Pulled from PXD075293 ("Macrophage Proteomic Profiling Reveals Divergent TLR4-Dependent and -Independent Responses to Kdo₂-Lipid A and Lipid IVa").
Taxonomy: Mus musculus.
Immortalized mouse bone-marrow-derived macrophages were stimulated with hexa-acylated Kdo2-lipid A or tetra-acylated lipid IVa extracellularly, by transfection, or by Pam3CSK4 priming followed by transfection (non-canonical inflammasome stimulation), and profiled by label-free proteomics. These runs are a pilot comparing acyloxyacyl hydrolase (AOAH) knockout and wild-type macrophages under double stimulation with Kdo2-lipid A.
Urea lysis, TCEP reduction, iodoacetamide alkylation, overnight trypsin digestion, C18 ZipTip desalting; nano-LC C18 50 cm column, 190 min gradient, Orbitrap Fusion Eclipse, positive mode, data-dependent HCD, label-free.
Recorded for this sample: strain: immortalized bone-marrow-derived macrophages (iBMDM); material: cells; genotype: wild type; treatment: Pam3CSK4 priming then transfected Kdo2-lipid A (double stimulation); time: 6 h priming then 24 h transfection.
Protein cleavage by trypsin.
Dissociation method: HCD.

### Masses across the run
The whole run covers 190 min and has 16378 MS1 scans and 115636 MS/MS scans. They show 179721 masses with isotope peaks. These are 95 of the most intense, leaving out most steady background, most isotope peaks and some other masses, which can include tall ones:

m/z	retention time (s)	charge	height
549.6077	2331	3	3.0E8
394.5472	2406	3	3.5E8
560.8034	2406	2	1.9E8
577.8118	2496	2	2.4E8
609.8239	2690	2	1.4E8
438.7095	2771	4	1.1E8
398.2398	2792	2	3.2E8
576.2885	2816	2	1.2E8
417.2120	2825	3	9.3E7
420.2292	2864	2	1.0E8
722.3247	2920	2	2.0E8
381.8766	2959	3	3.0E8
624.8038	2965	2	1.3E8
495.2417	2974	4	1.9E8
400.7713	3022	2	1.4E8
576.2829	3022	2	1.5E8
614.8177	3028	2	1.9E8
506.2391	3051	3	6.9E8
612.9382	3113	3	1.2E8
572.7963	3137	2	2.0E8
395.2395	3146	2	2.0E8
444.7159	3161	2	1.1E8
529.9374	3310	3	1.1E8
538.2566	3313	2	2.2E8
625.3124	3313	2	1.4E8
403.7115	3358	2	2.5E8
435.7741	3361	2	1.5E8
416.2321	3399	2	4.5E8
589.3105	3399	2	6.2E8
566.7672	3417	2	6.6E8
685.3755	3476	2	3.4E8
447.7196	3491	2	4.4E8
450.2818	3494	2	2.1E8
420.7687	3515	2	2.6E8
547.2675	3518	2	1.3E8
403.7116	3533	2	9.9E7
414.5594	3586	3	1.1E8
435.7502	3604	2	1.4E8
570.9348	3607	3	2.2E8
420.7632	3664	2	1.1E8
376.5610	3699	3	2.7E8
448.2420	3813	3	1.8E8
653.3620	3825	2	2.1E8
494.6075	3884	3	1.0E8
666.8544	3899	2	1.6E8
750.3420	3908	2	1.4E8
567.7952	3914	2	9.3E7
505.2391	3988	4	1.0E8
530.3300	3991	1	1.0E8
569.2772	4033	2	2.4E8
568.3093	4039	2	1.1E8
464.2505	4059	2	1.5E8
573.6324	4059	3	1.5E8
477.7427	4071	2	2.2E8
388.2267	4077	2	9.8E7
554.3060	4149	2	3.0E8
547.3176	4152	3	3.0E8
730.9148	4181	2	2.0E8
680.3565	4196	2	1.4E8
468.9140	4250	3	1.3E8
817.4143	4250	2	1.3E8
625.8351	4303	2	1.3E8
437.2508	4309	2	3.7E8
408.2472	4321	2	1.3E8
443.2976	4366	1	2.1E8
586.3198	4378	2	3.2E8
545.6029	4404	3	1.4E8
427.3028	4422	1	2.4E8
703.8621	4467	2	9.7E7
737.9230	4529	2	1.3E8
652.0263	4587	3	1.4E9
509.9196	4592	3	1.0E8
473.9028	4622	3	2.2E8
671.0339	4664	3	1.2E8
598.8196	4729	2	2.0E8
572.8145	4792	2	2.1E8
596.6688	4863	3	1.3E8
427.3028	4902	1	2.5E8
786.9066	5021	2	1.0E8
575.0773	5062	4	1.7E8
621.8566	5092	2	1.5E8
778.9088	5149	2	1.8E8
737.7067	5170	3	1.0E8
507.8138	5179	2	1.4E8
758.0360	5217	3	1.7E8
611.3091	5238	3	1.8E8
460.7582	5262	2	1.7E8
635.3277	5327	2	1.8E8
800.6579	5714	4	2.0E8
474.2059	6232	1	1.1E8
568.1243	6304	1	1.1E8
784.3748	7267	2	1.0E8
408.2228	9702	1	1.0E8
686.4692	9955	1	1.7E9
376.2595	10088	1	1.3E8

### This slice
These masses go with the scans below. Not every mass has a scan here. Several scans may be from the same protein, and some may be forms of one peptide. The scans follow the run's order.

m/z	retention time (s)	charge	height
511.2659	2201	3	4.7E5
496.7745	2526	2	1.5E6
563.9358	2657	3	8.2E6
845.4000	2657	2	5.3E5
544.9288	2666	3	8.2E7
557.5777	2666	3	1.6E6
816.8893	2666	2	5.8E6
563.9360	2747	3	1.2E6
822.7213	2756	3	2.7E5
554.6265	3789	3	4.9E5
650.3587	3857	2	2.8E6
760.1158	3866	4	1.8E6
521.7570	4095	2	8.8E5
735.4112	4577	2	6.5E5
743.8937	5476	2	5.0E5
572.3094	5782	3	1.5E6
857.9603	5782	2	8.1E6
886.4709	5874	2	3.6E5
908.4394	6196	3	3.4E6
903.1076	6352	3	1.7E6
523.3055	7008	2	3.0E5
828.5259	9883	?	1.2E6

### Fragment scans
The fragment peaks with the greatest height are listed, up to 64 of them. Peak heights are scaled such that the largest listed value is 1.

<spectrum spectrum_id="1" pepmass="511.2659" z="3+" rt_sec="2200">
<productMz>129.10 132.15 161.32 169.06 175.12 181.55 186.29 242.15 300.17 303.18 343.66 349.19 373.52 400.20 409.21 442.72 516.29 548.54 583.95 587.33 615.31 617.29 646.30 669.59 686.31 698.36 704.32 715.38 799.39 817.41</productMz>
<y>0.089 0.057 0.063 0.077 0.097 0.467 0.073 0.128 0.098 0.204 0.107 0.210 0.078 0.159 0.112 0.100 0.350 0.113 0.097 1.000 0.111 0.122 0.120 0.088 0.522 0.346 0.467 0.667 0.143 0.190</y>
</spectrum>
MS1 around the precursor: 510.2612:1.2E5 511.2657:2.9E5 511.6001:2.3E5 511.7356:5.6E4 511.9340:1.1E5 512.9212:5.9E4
Candidate peptides:
1. (cam)-NKSTESLQANVQR (confidence 60%)
2. NK(cam)STESLQANVQR (confidence 15%)
These differ only in where the modification sits.
Source protein: Large ribosomal subunit protein eL13 (Rpl13, P47963), if the peptide is right
Peak identities for the first candidate: 175.12 [y1]; 303.18 [y2]; 516.29 [y4]; 587.33 [y5]; 715.38 [y6]; 300.17 [b2]; 617.29 [b5]; 704.32 [b6]; 817.41 [b7]; 409.21 [b7++]; 615.31 [b11++]; 698.36 [y6-NH3]; 686.31 [b6-H2O]; 343.66 [b6-H2O++]; 799.39 [b7-H2O]; 400.20 [b7-H2O++]; 242.15 [int LQ]

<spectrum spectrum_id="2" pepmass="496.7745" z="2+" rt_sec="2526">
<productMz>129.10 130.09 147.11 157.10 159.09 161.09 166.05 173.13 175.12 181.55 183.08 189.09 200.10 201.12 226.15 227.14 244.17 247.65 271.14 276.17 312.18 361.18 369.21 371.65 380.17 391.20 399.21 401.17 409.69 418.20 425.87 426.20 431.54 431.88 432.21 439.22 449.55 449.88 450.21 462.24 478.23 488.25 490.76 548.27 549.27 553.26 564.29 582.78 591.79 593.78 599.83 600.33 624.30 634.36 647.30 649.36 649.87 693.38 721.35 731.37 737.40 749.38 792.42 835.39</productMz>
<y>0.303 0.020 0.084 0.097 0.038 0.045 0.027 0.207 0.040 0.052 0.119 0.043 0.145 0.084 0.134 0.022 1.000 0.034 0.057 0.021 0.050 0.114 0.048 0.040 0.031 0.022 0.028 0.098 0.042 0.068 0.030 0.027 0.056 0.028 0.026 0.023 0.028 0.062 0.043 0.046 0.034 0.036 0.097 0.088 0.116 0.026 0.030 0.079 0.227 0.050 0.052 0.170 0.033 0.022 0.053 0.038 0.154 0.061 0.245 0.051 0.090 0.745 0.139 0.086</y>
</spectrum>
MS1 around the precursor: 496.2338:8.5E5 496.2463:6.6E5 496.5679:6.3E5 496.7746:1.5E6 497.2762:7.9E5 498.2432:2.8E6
Candidate peptides:
1. SIASFKDPK (confidence 95%)
Source protein: Plastin-2 (Lcp1, Q61233)
Peak identities: 147.11 [y1]; 244.17 [y2]; 792.42 [y7]; 201.12 [b2]; 634.36 [b6]; 749.38 [b7]; 129.10 [y1-H2O]; 130.09 [y1-NH3]; 226.15 [y2-H2O]; 227.14 [y2-NH3]; 488.25 [b5-H2O]; 731.37 [b7-H2O]; 173.13 [a2]; 391.20 [int FKD]

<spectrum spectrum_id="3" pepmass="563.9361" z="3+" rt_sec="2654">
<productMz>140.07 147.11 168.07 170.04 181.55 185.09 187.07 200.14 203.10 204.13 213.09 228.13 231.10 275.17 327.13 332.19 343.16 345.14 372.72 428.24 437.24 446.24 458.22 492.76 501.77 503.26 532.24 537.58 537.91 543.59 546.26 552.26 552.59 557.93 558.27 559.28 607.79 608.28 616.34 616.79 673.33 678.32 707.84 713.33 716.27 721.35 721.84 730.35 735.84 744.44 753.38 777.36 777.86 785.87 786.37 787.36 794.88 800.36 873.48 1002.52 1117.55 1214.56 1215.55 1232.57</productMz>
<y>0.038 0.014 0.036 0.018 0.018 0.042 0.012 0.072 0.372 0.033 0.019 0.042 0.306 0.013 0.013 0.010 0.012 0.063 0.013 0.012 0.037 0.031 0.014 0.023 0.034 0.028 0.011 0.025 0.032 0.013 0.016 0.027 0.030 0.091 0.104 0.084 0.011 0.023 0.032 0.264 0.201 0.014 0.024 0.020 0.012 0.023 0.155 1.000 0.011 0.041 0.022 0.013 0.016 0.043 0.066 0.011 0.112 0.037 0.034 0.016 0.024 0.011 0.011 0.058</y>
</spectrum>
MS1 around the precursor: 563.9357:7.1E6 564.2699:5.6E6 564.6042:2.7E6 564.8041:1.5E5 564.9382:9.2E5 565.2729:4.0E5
Candidate peptides:
1. TENLDDEEKLNNAK(cam) (confidence 35%)
2. TENLDDEEK(cam)LNNAK (confidence 20%)
These differ only in where the modification sits.
Source protein: Plastin-2 (Lcp1, Q61233), if the peptide is right
Peak identities for the first candidate: 204.13 [y1]; 275.17 [y2]; 503.26 [y4]; 616.34 [y5]; 744.44 [y6]; 372.72 [y6++]; 873.48 [y7]; 437.24 [y7++]; 1002.52 [y8]; 501.77 [y8++]; 1117.55 [y9]; 559.28 [y9++]; 1232.57 [y10]; 616.79 [y10++]; 673.33 [y11++]; 730.35 [y12++]; 794.88 [y13++]; 231.10 [b2]; 345.14 [b3]; 458.22 [b4]; 428.24 [y7-H2O++]; 492.76 [y8-H2O++]; 1214.56 [y10-H2O]; 1215.55 [y10-NH3]; 607.79 [y10-H2O++]; 608.28 [y10-NH3++]; 721.35 [y12-H2O++]; 721.84 [y12-NH3++]; 785.87 [y13-H2O++]; 786.37 [y13-NH3++]; 213.09 [b2-H2O]; 327.13 [b3-H2O]; 203.10 [a2]; 557.93 [parent-H2O+++]; 558.27 [parent-NH3+++]; 200.14 [int NL-CO]; 228.13 [int NL]; 343.16 [int NLD]

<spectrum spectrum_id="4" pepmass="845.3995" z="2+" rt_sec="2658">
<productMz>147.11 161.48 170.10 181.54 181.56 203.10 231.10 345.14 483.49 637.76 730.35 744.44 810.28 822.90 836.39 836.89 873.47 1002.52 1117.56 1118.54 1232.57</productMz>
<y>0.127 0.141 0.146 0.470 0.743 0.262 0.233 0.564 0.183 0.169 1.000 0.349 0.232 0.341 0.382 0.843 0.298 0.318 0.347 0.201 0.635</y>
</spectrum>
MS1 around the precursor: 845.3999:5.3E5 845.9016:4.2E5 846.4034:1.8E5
Candidate peptides:
1. TENLDDEEK(cam)LNNAK (confidence 65%)
Source protein: Plastin-2 (Lcp1, Q61233), if the peptide is right
Peak identities: 147.11 [y1]; 744.44 [y6]; 873.47 [y7]; 1002.52 [y8]; 1117.56 [y9]; 1232.57 [y10]; 730.35 [y12++]; 231.10 [b2]; 345.14 [b3]; 203.10 [a2]; 836.39 [parent-H2O++]; 836.89 [parent-NH3++]

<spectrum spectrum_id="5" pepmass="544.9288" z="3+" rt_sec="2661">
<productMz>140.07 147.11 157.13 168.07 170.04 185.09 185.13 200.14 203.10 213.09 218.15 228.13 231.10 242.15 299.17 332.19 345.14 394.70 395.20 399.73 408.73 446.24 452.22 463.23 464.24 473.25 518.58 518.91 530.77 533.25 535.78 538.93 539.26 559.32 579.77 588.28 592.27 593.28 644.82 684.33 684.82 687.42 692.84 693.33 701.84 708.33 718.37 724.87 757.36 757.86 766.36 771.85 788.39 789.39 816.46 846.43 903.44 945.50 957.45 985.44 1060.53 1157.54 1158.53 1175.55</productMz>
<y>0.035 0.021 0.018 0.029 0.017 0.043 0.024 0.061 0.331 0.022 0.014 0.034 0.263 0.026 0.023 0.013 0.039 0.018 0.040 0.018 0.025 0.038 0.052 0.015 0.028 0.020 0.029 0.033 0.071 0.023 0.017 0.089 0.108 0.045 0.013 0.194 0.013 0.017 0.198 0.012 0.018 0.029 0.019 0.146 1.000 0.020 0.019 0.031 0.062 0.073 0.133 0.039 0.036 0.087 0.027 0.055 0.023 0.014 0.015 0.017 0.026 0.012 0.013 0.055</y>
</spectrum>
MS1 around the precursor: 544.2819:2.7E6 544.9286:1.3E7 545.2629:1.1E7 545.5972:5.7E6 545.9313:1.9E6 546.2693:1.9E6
Candidate peptides:
1. TENLDDEEKLNNAK (confidence 99%)
Source protein: Plastin-2 (Lcp1, Q61233)
Peak identities: 147.11 [y1]; 218.15 [y2]; 332.19 [y3]; 446.24 [y4]; 559.32 [y5]; 687.42 [y6]; 816.46 [y7]; 408.73 [y7++]; 945.50 [y8]; 473.25 [y8++]; 1060.53 [y9]; 530.77 [y9++]; 1175.55 [y10]; 588.28 [y10++]; 644.82 [y11++]; 701.84 [y12++]; 766.36 [y13++]; 231.10 [b2]; 345.14 [b3]; 200.14 [y2-H2O]; 399.73 [y7-H2O++]; 464.24 [y8-H2O++]; 1157.54 [y10-H2O]; 1158.53 [y10-NH3]; 579.77 [y10-NH3++]; 692.84 [y12-H2O++]; 693.33 [y12-NH3++]; 757.36 [y13-H2O++]; 757.86 [y13-NH3++]; 213.09 [b2-H2O]; 203.10 [a2]; 538.93 [parent-H2O+++]; 228.13 [int NL]; 539.26 [parent-H2O+++ M+1]
Probable co-eluting peptide: IANPVEGSSGR/2 at m/z 543.78, with 185.13 [b2]; 299.17 [b3]; 463.23 [y5]; 592.27 [y6]; 788.39 [y8]

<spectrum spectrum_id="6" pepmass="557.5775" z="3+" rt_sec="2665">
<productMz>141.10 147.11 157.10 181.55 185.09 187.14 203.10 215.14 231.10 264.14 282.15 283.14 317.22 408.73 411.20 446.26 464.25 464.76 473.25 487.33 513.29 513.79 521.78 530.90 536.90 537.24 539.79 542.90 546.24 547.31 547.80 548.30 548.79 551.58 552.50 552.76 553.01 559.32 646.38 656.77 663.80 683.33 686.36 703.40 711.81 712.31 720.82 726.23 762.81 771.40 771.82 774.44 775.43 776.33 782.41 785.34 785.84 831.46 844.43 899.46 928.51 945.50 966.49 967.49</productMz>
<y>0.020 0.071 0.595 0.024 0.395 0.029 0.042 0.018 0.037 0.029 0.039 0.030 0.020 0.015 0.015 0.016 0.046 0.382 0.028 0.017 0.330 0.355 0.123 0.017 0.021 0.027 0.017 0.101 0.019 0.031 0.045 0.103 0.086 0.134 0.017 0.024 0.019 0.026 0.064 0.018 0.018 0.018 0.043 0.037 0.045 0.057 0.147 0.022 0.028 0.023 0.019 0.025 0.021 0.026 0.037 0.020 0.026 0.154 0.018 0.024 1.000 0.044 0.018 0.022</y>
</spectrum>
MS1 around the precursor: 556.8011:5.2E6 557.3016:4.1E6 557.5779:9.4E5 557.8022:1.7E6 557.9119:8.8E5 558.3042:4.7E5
Against scan 5, the neutral mass is about 37.95 Da heavier. Recurring here: scan 5's b2, y1, y5, y7++, y8 and y8++. Shifted by that mass, divided by the ion's charge: scan 5's y11++ to 663.80, y12++ to 720.82, y13++ to 785.34.
Candidate peptides:
1. TENLDDEEKLNNAK, carrying a calcium ion in place of two protons (+37.947 Da) at an undetermined site (confidence 75%)
Source protein: Plastin-2 (Lcp1, Q61233), if the peptide is right
Peak identities: 147.11 [y1]; 559.32 [y5]; 408.73 [y7++]; 945.50 [y8]; 473.25 [y8++]; 663.80 [y11++]; 720.82 [y12++]; 785.34 [y13++]; 231.10 [b2]; 726.23 [b6]; 762.81 [b13++]; 464.25 [y8-H2O++]; 711.81 [y12-H2O++]; 712.31 [y12-NH3++]; 776.33 [y13-H2O++]; 203.10 [a2]; 551.58 [parent-H2O+++]; 785.84 [y13++ M+1]

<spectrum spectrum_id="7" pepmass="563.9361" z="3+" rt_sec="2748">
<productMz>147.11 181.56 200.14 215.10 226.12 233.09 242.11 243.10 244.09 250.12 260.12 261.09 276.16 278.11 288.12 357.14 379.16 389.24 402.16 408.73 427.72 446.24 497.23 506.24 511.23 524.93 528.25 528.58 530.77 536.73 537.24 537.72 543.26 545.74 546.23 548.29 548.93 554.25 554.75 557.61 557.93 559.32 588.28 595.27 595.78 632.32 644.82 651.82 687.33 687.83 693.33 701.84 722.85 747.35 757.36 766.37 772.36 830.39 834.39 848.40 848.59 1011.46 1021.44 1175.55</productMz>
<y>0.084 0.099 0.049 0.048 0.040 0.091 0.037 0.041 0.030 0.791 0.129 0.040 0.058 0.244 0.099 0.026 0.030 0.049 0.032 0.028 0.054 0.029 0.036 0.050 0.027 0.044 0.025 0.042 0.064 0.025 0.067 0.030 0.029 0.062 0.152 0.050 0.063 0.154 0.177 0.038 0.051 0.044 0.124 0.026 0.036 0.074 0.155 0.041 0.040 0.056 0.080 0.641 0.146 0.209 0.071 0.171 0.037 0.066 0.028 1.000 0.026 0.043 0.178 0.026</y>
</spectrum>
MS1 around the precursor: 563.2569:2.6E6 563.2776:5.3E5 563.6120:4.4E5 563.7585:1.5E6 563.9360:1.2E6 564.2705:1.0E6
Compared with scan 5, the neutral mass is about 57.02 Da heavier. Recurring here: scan 5's y5, y7++, y9++, y10, y10++, y11++, y12++ and y13++. Shifted by that mass: scan 5's b2 to 288.12, b3 to 402.16.
Candidate peptides:
1. (cam)-TENLDDEEKLNNAK (confidence 70%)
2. TE(cam)NLDDEEKLNNAK (confidence 10%)
These differ only in where the modification sits.
Source protein: Plastin-2 (Lcp1, Q61233), if the peptide is right
Peak identities for the first candidate: 147.11 [y1]; 446.24 [y4]; 559.32 [y5]; 408.73 [y7++]; 530.77 [y9++]; 1175.55 [y10]; 588.28 [y10++]; 644.82 [y11++]; 701.84 [y12++]; 766.37 [y13++]; 288.12 [b2]; 402.16 [b3]; 200.14 [y2-H2O]; 693.33 [y12-NH3++]; 757.36 [y13-H2O++]; 260.12 [a2]; 557.93 [parent-H2O+++]

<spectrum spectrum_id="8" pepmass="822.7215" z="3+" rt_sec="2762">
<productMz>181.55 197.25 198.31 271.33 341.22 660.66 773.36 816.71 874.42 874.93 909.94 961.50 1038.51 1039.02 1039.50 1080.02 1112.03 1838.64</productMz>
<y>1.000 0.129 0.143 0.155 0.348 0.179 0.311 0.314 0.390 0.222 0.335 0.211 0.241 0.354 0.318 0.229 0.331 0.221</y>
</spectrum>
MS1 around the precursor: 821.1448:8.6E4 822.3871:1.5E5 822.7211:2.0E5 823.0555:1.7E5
Candidate peptides:
1. NQM(ox)GSLATANSHPTNNENVQPPK isolated at M+1 (confidence 90%)
Source protein: SEC24 homolog B, COPII coat complex component (Sec24b, Q80ZX0)
Peak identities: 341.22 [y3]; 874.42 [y16++]; 909.94 [y17++]; 1038.51 [y20++]; 1112.03 [y21++]; 816.71 [parent-NH3+++]; 1039.02 [y20++ M+1]

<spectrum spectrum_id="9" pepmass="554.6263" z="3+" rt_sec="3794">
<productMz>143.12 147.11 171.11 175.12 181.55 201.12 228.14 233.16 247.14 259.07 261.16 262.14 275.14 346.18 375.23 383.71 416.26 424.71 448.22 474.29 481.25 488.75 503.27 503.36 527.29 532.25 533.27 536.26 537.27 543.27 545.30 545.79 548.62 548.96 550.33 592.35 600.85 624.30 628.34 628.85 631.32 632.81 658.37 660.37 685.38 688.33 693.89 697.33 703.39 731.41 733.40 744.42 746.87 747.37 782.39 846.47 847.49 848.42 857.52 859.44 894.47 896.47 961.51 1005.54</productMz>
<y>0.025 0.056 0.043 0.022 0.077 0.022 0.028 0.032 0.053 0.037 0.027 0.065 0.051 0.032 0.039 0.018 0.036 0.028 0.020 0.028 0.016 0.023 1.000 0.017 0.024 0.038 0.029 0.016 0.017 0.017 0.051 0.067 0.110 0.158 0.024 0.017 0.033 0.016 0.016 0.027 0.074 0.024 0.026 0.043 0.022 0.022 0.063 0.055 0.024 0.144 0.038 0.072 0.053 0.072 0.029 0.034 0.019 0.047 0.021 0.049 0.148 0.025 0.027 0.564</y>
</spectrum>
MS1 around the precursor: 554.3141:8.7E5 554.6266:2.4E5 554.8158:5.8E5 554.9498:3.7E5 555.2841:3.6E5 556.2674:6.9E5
Candidate peptides:
1. QM(ox)ADTGK(cam)LNTLLQR (confidence 40%)
Source protein: Heterogeneous nuclear ribonucleoprotein U (Hnrnpu, Q8VEK3), if the peptide is right
Peak identities: 175.12 [y1]; 416.26 [y3]; 857.52 [y7]; 550.33 [y9++]; 600.85 [y10++]; 658.37 [y11++]; 693.89 [y12++]; 592.35 [y10-NH3++]; 259.07 [b2-NH3]; 548.62 [parent-H2O+++]; 548.96 [parent-H2O+++ M+1]

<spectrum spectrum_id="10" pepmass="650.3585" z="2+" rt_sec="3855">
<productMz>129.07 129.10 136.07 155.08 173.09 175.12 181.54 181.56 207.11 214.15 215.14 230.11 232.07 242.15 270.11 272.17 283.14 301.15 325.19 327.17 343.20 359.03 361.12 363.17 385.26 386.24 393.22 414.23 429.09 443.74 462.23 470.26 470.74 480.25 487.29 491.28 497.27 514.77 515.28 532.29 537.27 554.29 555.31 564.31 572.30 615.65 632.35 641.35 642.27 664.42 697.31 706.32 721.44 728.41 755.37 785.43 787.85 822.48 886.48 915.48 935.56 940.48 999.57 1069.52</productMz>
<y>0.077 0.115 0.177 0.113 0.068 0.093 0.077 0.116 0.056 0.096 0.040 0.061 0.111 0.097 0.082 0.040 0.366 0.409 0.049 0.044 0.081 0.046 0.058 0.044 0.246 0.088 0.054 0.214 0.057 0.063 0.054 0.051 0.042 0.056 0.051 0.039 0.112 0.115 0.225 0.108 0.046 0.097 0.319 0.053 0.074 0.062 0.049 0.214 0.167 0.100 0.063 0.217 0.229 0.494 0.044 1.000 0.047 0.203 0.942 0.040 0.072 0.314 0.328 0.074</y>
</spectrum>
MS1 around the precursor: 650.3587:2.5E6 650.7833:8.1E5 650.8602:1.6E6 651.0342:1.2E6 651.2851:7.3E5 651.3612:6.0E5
Candidate peptides:
1. ATQLTGPVM(ox)PIR (confidence 98%)
Source protein: Large ribosomal subunit protein eL13 (Rpl13, P47963)
Peak identities: 175.12 [y1]; 385.26 [y3]; 532.29 [y4]; 728.41 [y6]; 785.43 [y7]; 393.22 [y7++]; 886.48 [y8]; 443.74 [y8++]; 999.57 [y9]; 564.31 [y10++]; 173.09 [b2]; 301.15 [b3]; 414.23 [b4]; 515.28 [b5]; 572.30 [b6]; 664.42 [y6-CH4SO]; 721.44 [y7-CH4SO]; 822.48 [y8-CH4SO]; 935.56 [y9-CH4SO]; 491.28 [y9-H2O++]; 555.31 [y10-H2O++]; 155.08 [b2-H2O]; 283.14 [b3-H2O]; 497.27 [b5-H2O]; 554.29 [b6-H2O]; 487.29 [a5]; 641.35 [parent-H2O++]; 214.15 [int QL-CO]; 215.14 [int LT]; 230.11 [int TQ]; 242.15 [int QL]; 325.19 [int TQL-H2O]; 343.20 [int TQL]

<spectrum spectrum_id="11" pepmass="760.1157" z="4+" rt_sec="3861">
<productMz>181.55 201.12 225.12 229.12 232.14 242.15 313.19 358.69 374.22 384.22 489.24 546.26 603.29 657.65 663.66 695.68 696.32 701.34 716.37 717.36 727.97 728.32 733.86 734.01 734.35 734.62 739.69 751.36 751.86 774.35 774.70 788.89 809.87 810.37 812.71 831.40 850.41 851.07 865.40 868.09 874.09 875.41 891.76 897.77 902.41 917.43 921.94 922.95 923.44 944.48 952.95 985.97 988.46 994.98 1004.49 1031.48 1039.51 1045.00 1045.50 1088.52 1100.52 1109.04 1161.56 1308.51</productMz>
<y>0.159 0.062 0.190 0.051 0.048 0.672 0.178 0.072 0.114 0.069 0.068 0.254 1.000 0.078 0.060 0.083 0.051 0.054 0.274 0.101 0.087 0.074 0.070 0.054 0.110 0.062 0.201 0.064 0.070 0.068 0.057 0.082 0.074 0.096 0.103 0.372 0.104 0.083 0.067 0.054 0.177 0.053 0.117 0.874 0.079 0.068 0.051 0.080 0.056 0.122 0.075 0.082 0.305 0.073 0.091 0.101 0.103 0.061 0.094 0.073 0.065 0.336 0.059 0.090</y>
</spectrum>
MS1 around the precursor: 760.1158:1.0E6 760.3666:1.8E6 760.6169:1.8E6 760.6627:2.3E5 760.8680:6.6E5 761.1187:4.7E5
Candidate peptides: unidentified

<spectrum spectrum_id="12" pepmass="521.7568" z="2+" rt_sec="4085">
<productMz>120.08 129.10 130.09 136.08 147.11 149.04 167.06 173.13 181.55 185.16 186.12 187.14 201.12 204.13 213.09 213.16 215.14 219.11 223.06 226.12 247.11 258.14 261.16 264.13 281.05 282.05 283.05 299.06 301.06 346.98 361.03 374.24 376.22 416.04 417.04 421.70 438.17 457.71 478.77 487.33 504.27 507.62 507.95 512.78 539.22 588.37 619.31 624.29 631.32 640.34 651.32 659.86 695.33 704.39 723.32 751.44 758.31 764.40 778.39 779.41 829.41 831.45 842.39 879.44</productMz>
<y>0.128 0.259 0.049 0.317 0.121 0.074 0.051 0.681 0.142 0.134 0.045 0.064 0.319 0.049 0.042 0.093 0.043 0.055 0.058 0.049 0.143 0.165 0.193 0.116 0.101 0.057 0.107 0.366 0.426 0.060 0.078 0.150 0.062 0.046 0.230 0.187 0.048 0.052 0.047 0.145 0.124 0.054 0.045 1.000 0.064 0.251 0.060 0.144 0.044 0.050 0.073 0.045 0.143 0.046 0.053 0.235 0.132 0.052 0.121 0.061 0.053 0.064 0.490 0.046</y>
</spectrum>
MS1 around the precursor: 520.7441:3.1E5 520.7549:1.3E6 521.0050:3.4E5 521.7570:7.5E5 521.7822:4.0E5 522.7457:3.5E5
Candidate peptides:
1. TVFAC(cam)LM(ox)GK (confidence 99%)
Source protein: Plastin-2 (Lcp1, Q61233) (or a close relative)
Peak identities: 147.11 [y1]; 204.13 [y2]; 624.29 [y5]; 695.33 [y6]; 842.39 [y7]; 421.70 [y7++]; 201.12 [b2]; 129.10 [y1-H2O]; 130.09 [y1-NH3]; 186.12 [y2-H2O]; 778.39 [y7-CH4SO]; 173.13 [a2]; 120.08 [F immonium]

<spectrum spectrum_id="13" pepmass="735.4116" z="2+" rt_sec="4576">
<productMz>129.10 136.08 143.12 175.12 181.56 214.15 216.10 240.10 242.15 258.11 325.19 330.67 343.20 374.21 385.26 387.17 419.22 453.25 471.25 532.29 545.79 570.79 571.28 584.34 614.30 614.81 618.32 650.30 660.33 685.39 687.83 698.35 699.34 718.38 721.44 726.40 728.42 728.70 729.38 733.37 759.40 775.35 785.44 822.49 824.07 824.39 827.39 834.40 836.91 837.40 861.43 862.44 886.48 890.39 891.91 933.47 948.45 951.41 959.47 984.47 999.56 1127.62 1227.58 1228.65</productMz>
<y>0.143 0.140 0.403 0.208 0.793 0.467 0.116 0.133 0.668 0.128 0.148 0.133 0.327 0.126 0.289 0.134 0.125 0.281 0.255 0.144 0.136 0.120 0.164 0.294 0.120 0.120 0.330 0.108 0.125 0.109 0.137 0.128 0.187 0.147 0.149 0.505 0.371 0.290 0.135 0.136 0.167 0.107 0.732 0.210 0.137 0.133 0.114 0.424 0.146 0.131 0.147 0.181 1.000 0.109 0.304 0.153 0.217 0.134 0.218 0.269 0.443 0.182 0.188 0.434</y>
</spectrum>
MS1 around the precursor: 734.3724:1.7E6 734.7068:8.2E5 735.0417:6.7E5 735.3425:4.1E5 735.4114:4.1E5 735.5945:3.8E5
Compared with scan 10, this peptide measures about 170.11 Da heavier. The peaks in common include scan 10's y1, y3, y4, y6, y7, y8 and y9. Shifted by that mass: scan 10's b2 to 343.20 (b3 here), b3 to 471.25 (b4 here), b4 to 584.34 (b5 here), b5 to 685.39 (b6 here).
Candidate peptides:
1. (cam)-LATQLTGPVM(ox)PIR (confidence 70%)
Source protein: Large ribosomal subunit protein eL13 (Rpl13, P47963), if the peptide is right
Peak identities: 175.12 [y1]; 385.26 [y3]; 532.29 [y4]; 728.42 [y6]; 785.44 [y7]; 886.48 [y8]; 999.56 [y9]; 1127.62 [y10]; 1228.65 [y11]; 242.15 [b2]; 343.20 [b3]; 471.25 [b4]; 584.34 [b5]; 685.39 [b6]; 325.19 [b3-H2O]; 453.25 [b4-H2O]; 143.12 [a1]; 214.15 [a2]; 726.40 [parent-H2O++]

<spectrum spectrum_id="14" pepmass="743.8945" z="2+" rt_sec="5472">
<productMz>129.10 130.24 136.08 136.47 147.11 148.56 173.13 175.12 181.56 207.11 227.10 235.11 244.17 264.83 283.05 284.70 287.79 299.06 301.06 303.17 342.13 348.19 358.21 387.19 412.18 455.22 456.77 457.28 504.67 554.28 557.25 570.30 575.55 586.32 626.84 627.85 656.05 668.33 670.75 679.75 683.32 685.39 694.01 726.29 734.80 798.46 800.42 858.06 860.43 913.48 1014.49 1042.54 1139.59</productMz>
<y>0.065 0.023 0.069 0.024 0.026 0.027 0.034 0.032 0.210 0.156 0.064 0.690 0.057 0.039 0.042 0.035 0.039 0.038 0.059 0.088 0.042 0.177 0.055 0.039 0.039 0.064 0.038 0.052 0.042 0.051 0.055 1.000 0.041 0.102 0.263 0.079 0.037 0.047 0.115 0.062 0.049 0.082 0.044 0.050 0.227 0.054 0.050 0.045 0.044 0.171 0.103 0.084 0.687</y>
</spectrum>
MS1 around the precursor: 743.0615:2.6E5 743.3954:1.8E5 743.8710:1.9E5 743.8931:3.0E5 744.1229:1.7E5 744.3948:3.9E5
Candidate peptides:
1. YALPEDLVEVNPK (confidence 99%)
Source protein: Plastin-2 (Lcp1, Q61233)
Peak identities: 147.11 [y1]; 244.17 [y2]; 358.21 [y3]; 457.28 [y4]; 586.32 [y5]; 685.39 [y6]; 1042.54 [y9]; 1139.59 [y10]; 570.30 [y10++]; 626.84 [y11++]; 235.11 [b2]; 348.19 [b3]; 129.10 [y1-H2O]; 207.11 [a2]; 227.10 [int PE]; 342.13 [int PED]; 455.22 [int LPED]; 683.32 [int PEDLVE]; 136.08 [Y immonium]

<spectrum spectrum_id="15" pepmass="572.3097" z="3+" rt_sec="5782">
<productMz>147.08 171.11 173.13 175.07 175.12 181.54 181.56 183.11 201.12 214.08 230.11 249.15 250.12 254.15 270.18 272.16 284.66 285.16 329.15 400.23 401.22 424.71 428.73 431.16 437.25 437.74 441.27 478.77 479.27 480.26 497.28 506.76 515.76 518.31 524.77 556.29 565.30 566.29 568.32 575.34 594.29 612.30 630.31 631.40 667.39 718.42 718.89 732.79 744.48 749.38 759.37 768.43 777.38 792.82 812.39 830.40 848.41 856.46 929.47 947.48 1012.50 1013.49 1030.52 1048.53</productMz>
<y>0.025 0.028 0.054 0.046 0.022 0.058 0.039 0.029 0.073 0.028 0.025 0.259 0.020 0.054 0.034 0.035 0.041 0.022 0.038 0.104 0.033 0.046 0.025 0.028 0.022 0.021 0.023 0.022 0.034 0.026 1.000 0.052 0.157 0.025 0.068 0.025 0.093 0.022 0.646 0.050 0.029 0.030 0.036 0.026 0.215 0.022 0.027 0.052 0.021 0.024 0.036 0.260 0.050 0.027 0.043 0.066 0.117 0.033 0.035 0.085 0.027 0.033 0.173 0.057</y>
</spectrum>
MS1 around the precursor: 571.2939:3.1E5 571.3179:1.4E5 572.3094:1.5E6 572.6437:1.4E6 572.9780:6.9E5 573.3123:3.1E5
Candidate peptides:
1. SSGPTSLFAVTVAPPGAR (confidence 99%)
Source protein: Heterogeneous nuclear ribonucleoprotein U (Hnrnpu, Q8VEK3)
Peak identities: 175.12 [y1]; 400.23 [y4]; 497.28 [y5]; 249.15 [y5++]; 568.32 [y6]; 284.66 [y6++]; 667.39 [y7]; 768.43 [y8]; 175.07 [b2]; 630.31 [b7]; 777.38 [b8]; 848.41 [b9]; 947.48 [b10]; 1048.53 [b11]; 480.26 [y5-NH3]; 214.08 [b3-H2O]; 612.30 [b7-H2O]; 759.37 [b8-H2O]; 830.40 [b9-H2O]; 929.47 [b10-H2O]; 1030.52 [b11-H2O]; 147.08 [a2]; 749.38 [a8]; 171.11 [int AV]; 173.13 [int SL-CO]; 183.11 [int SL-H2O]; 201.12 [int SL]; 254.15 [int AVT-H2O]; 272.16 [int AVT]

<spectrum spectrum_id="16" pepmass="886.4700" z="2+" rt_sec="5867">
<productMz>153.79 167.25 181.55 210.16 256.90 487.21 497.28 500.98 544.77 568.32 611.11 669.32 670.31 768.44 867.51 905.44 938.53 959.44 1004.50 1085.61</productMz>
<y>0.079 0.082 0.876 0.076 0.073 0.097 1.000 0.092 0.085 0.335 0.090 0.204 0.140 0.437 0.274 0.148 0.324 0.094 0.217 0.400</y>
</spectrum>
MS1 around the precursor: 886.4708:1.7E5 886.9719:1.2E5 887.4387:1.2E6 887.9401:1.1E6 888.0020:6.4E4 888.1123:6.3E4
Candidate peptides:
1. (cam)-SSGPTSLFAVTVAPPGAR (confidence 35%)
Source protein: Heterogeneous nuclear ribonucleoprotein U (Hnrnpu, Q8VEK3), if the peptide is right
Peak identities: 497.28 [y5]; 568.32 [y6]; 768.44 [y8]; 867.51 [y9]; 938.53 [y10]; 1085.61 [y11]; 487.21 [b5]; 905.44 [b9]; 1004.50 [b10]; 669.32 [b7-H2O]

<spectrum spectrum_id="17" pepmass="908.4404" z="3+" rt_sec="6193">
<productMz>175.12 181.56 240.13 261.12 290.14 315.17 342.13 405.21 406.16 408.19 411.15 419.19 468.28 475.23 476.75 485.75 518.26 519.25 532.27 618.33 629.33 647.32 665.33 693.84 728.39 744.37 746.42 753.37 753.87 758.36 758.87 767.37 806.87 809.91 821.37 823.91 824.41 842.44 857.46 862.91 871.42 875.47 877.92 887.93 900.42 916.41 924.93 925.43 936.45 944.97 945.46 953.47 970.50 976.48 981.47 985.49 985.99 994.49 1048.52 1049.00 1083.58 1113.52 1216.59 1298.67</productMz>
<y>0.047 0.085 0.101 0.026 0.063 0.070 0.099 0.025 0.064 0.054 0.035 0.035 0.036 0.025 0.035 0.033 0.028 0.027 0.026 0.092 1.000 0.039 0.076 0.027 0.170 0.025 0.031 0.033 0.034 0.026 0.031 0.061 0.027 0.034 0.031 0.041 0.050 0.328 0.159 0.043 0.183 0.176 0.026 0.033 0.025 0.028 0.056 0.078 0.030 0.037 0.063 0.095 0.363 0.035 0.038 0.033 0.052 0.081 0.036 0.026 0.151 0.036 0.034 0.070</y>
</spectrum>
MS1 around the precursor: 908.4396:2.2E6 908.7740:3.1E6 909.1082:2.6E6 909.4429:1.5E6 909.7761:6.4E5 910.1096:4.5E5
Candidate peptides:
1. EKPYFPIP(ox)EDC(cam)TFIQNVPLEDR (confidence 50%)
Source protein: Heterogeneous nuclear ribonucleoprotein U (Hnrnpu, Q8VEK3), if the peptide is right
Peak identities: 175.12 [y1]; 290.14 [y2]; 419.19 [y3]; 532.27 [y4]; 629.33 [y5]; 315.17 [y5++]; 728.39 [y6]; 842.44 [y7]; 970.50 [y8]; 485.75 [y8++]; 1083.58 [y9]; 924.93 [y15++]; 981.47 [y16++]; 518.26 [b4]; 665.33 [b5]; 875.47 [b7]; 953.47 [y8-NH3]; 476.75 [y8-H2O++]; 916.41 [y15-NH3++]; 240.13 [b2-H2O]; 647.32 [b5-H2O]; 744.37 [b6-H2O]; 857.46 [b7-H2O]; 261.12 [int PY]; 408.19 [int PYF]; 618.33 [int PYFPI]; 925.43 [y15++ M+1]

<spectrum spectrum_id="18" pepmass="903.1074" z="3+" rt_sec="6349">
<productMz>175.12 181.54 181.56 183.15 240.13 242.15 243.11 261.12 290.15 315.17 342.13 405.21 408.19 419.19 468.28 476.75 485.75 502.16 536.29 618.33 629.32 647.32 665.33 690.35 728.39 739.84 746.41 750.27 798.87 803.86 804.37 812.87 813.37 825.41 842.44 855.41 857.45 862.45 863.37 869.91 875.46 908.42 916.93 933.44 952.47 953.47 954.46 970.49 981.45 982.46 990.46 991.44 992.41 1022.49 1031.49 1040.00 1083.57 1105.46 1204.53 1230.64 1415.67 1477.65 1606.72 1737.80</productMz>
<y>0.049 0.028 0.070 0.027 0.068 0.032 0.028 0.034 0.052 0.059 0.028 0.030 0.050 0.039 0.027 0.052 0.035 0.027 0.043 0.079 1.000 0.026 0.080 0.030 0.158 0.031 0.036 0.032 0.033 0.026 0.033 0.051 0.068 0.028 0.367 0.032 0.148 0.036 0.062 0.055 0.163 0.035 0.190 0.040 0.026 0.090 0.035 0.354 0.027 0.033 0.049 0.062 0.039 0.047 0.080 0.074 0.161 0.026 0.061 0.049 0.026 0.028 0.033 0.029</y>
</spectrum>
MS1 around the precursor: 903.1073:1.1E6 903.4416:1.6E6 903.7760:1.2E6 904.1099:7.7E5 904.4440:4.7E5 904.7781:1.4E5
Candidate peptides:
1. EKPYFPIPEDC(cam)TFIQNVPLEDR (confidence 99%)
Source protein: Heterogeneous nuclear ribonucleoprotein U (Hnrnpu, Q8VEK3)
Peak identities: 175.12 [y1]; 290.15 [y2]; 419.19 [y3]; 629.32 [y5]; 315.17 [y5++]; 728.39 [y6]; 842.44 [y7]; 970.49 [y8]; 485.75 [y8++]; 1083.57 [y9]; 1230.64 [y10]; 916.93 [y15++]; 665.33 [b5]; 875.46 [b7]; 1477.65 [b12]; 812.87 [b13++]; 1737.80 [b14]; 933.44 [b15++]; 990.46 [b16++]; 1040.00 [b17++]; 825.41 [y7-NH3]; 953.47 [y8-NH3]; 476.75 [y8-H2O++]; 240.13 [b2-H2O]; 647.32 [b5-H2O]; 857.45 [b7-H2O]; 1606.72 [b13-H2O]; 803.86 [b13-H2O++]; 981.45 [b16-H2O++]; 1031.49 [b17-NH3++]; 242.15 [int IQ]; 243.11 [int QN]; 261.12 [int PY]; 342.13 [int PED]; 408.19 [int PYF]; 502.16 [int PEDC(cam)]; 536.29 [int KPYF]; 618.33 [int PYFPI]; 750.27 [int PEDC(cam)TF]; 804.37 [b13-H2O++ M+1]; 813.37 [b13++ M+1]

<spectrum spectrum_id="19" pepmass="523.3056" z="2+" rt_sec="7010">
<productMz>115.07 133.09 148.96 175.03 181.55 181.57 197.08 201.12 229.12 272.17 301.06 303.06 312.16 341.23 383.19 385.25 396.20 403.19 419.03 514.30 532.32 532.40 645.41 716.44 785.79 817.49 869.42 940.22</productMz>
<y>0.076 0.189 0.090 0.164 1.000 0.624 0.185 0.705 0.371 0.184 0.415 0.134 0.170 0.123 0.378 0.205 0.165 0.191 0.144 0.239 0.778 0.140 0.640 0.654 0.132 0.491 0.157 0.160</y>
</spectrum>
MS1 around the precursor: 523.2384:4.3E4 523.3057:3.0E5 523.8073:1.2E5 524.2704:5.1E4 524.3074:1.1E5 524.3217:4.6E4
Candidate peptides:
1. DLTALFLPR (confidence 99%)
Source protein: Protein flightless-1 homolog (Flii, Q9JJ28)
Peak identities: 272.17 [y2]; 385.25 [y3]; 532.32 [y4]; 645.41 [y5]; 716.44 [y6]; 817.49 [y7]; 229.12 [b2]; 312.16 [b3-H2O]; 383.19 [b4-H2O]; 201.12 [a2]; 514.30 [parent-H2O++]

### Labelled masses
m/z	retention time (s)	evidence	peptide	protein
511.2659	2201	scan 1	(cam)-NKSTESLQANVQR (uncertain)	Rpl13, if the peptide is right
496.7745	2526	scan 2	SIASFKDPK	Lcp1
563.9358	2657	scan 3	TENLDDEEKLNNAK(cam) (only a guess)	Lcp1, if the peptide is right
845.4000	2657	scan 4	TENLDDEEK(cam)LNNAK (uncertain)	Lcp1, if the peptide is right
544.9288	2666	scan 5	TENLDDEEKLNNAK	Lcp1
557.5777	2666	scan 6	TENLDDEEKLNNAK plus a calcium ion in place of two protons (+37.947 Da), site not determined (uncertain)	Lcp1, if the peptide is right
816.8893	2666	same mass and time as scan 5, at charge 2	TENLDDEEKLNNAK	Lcp1
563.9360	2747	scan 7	(cam)-TENLDDEEKLNNAK (uncertain)	Lcp1, if the peptide is right
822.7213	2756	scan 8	NQM(ox)GSLATANSHPTNNENVQPPK isolated at M+1	Sec24b
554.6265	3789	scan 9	QM(ox)ADTGK(cam)LNTLLQR (only a guess)	Hnrnpu, if the peptide is right
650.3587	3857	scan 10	ATQLTGPVM(ox)PIR	Rpl13
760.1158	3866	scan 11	no label	-
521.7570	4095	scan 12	TVFAC(cam)LM(ox)GK	Lcp1 (or a close relative)
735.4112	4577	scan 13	(cam)-LATQLTGPVM(ox)PIR (uncertain)	Rpl13, if the peptide is right
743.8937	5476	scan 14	YALPEDLVEVNPK	Lcp1
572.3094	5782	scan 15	SSGPTSLFAVTVAPPGAR	Hnrnpu
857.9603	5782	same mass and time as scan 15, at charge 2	SSGPTSLFAVTVAPPGAR	Hnrnpu
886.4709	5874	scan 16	(cam)-SSGPTSLFAVTVAPPGAR (only a guess)	Hnrnpu, if the peptide is right
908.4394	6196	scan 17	EKPYFPIP(ox)EDC(cam)TFIQNVPLEDR (only a guess)	Hnrnpu, if the peptide is right
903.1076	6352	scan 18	EKPYFPIPEDC(cam)TFIQNVPLEDR	Hnrnpu
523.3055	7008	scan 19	DLTALFLPR	Flii
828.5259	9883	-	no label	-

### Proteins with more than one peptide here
- Scans 2, 5, 12 and 14: 4 peptides of Plastin-2 (Lcp1, Q61233). These scans cover residues 537-545, 571-584, 598-610 and 614-622 of its 627 residues. 1 of the peptides could also come from a close relative. Scans 3, 4, 6 and 7 may belong here too.
- Scans 15 and 18: 2 peptides of Heterogeneous nuclear ribonucleoprotein U (Hnrnpu, Q8VEK3). These scans cover residues 182-199 and 439-460 of its 800 residues. Scans 9, 16 and 17 may belong here too.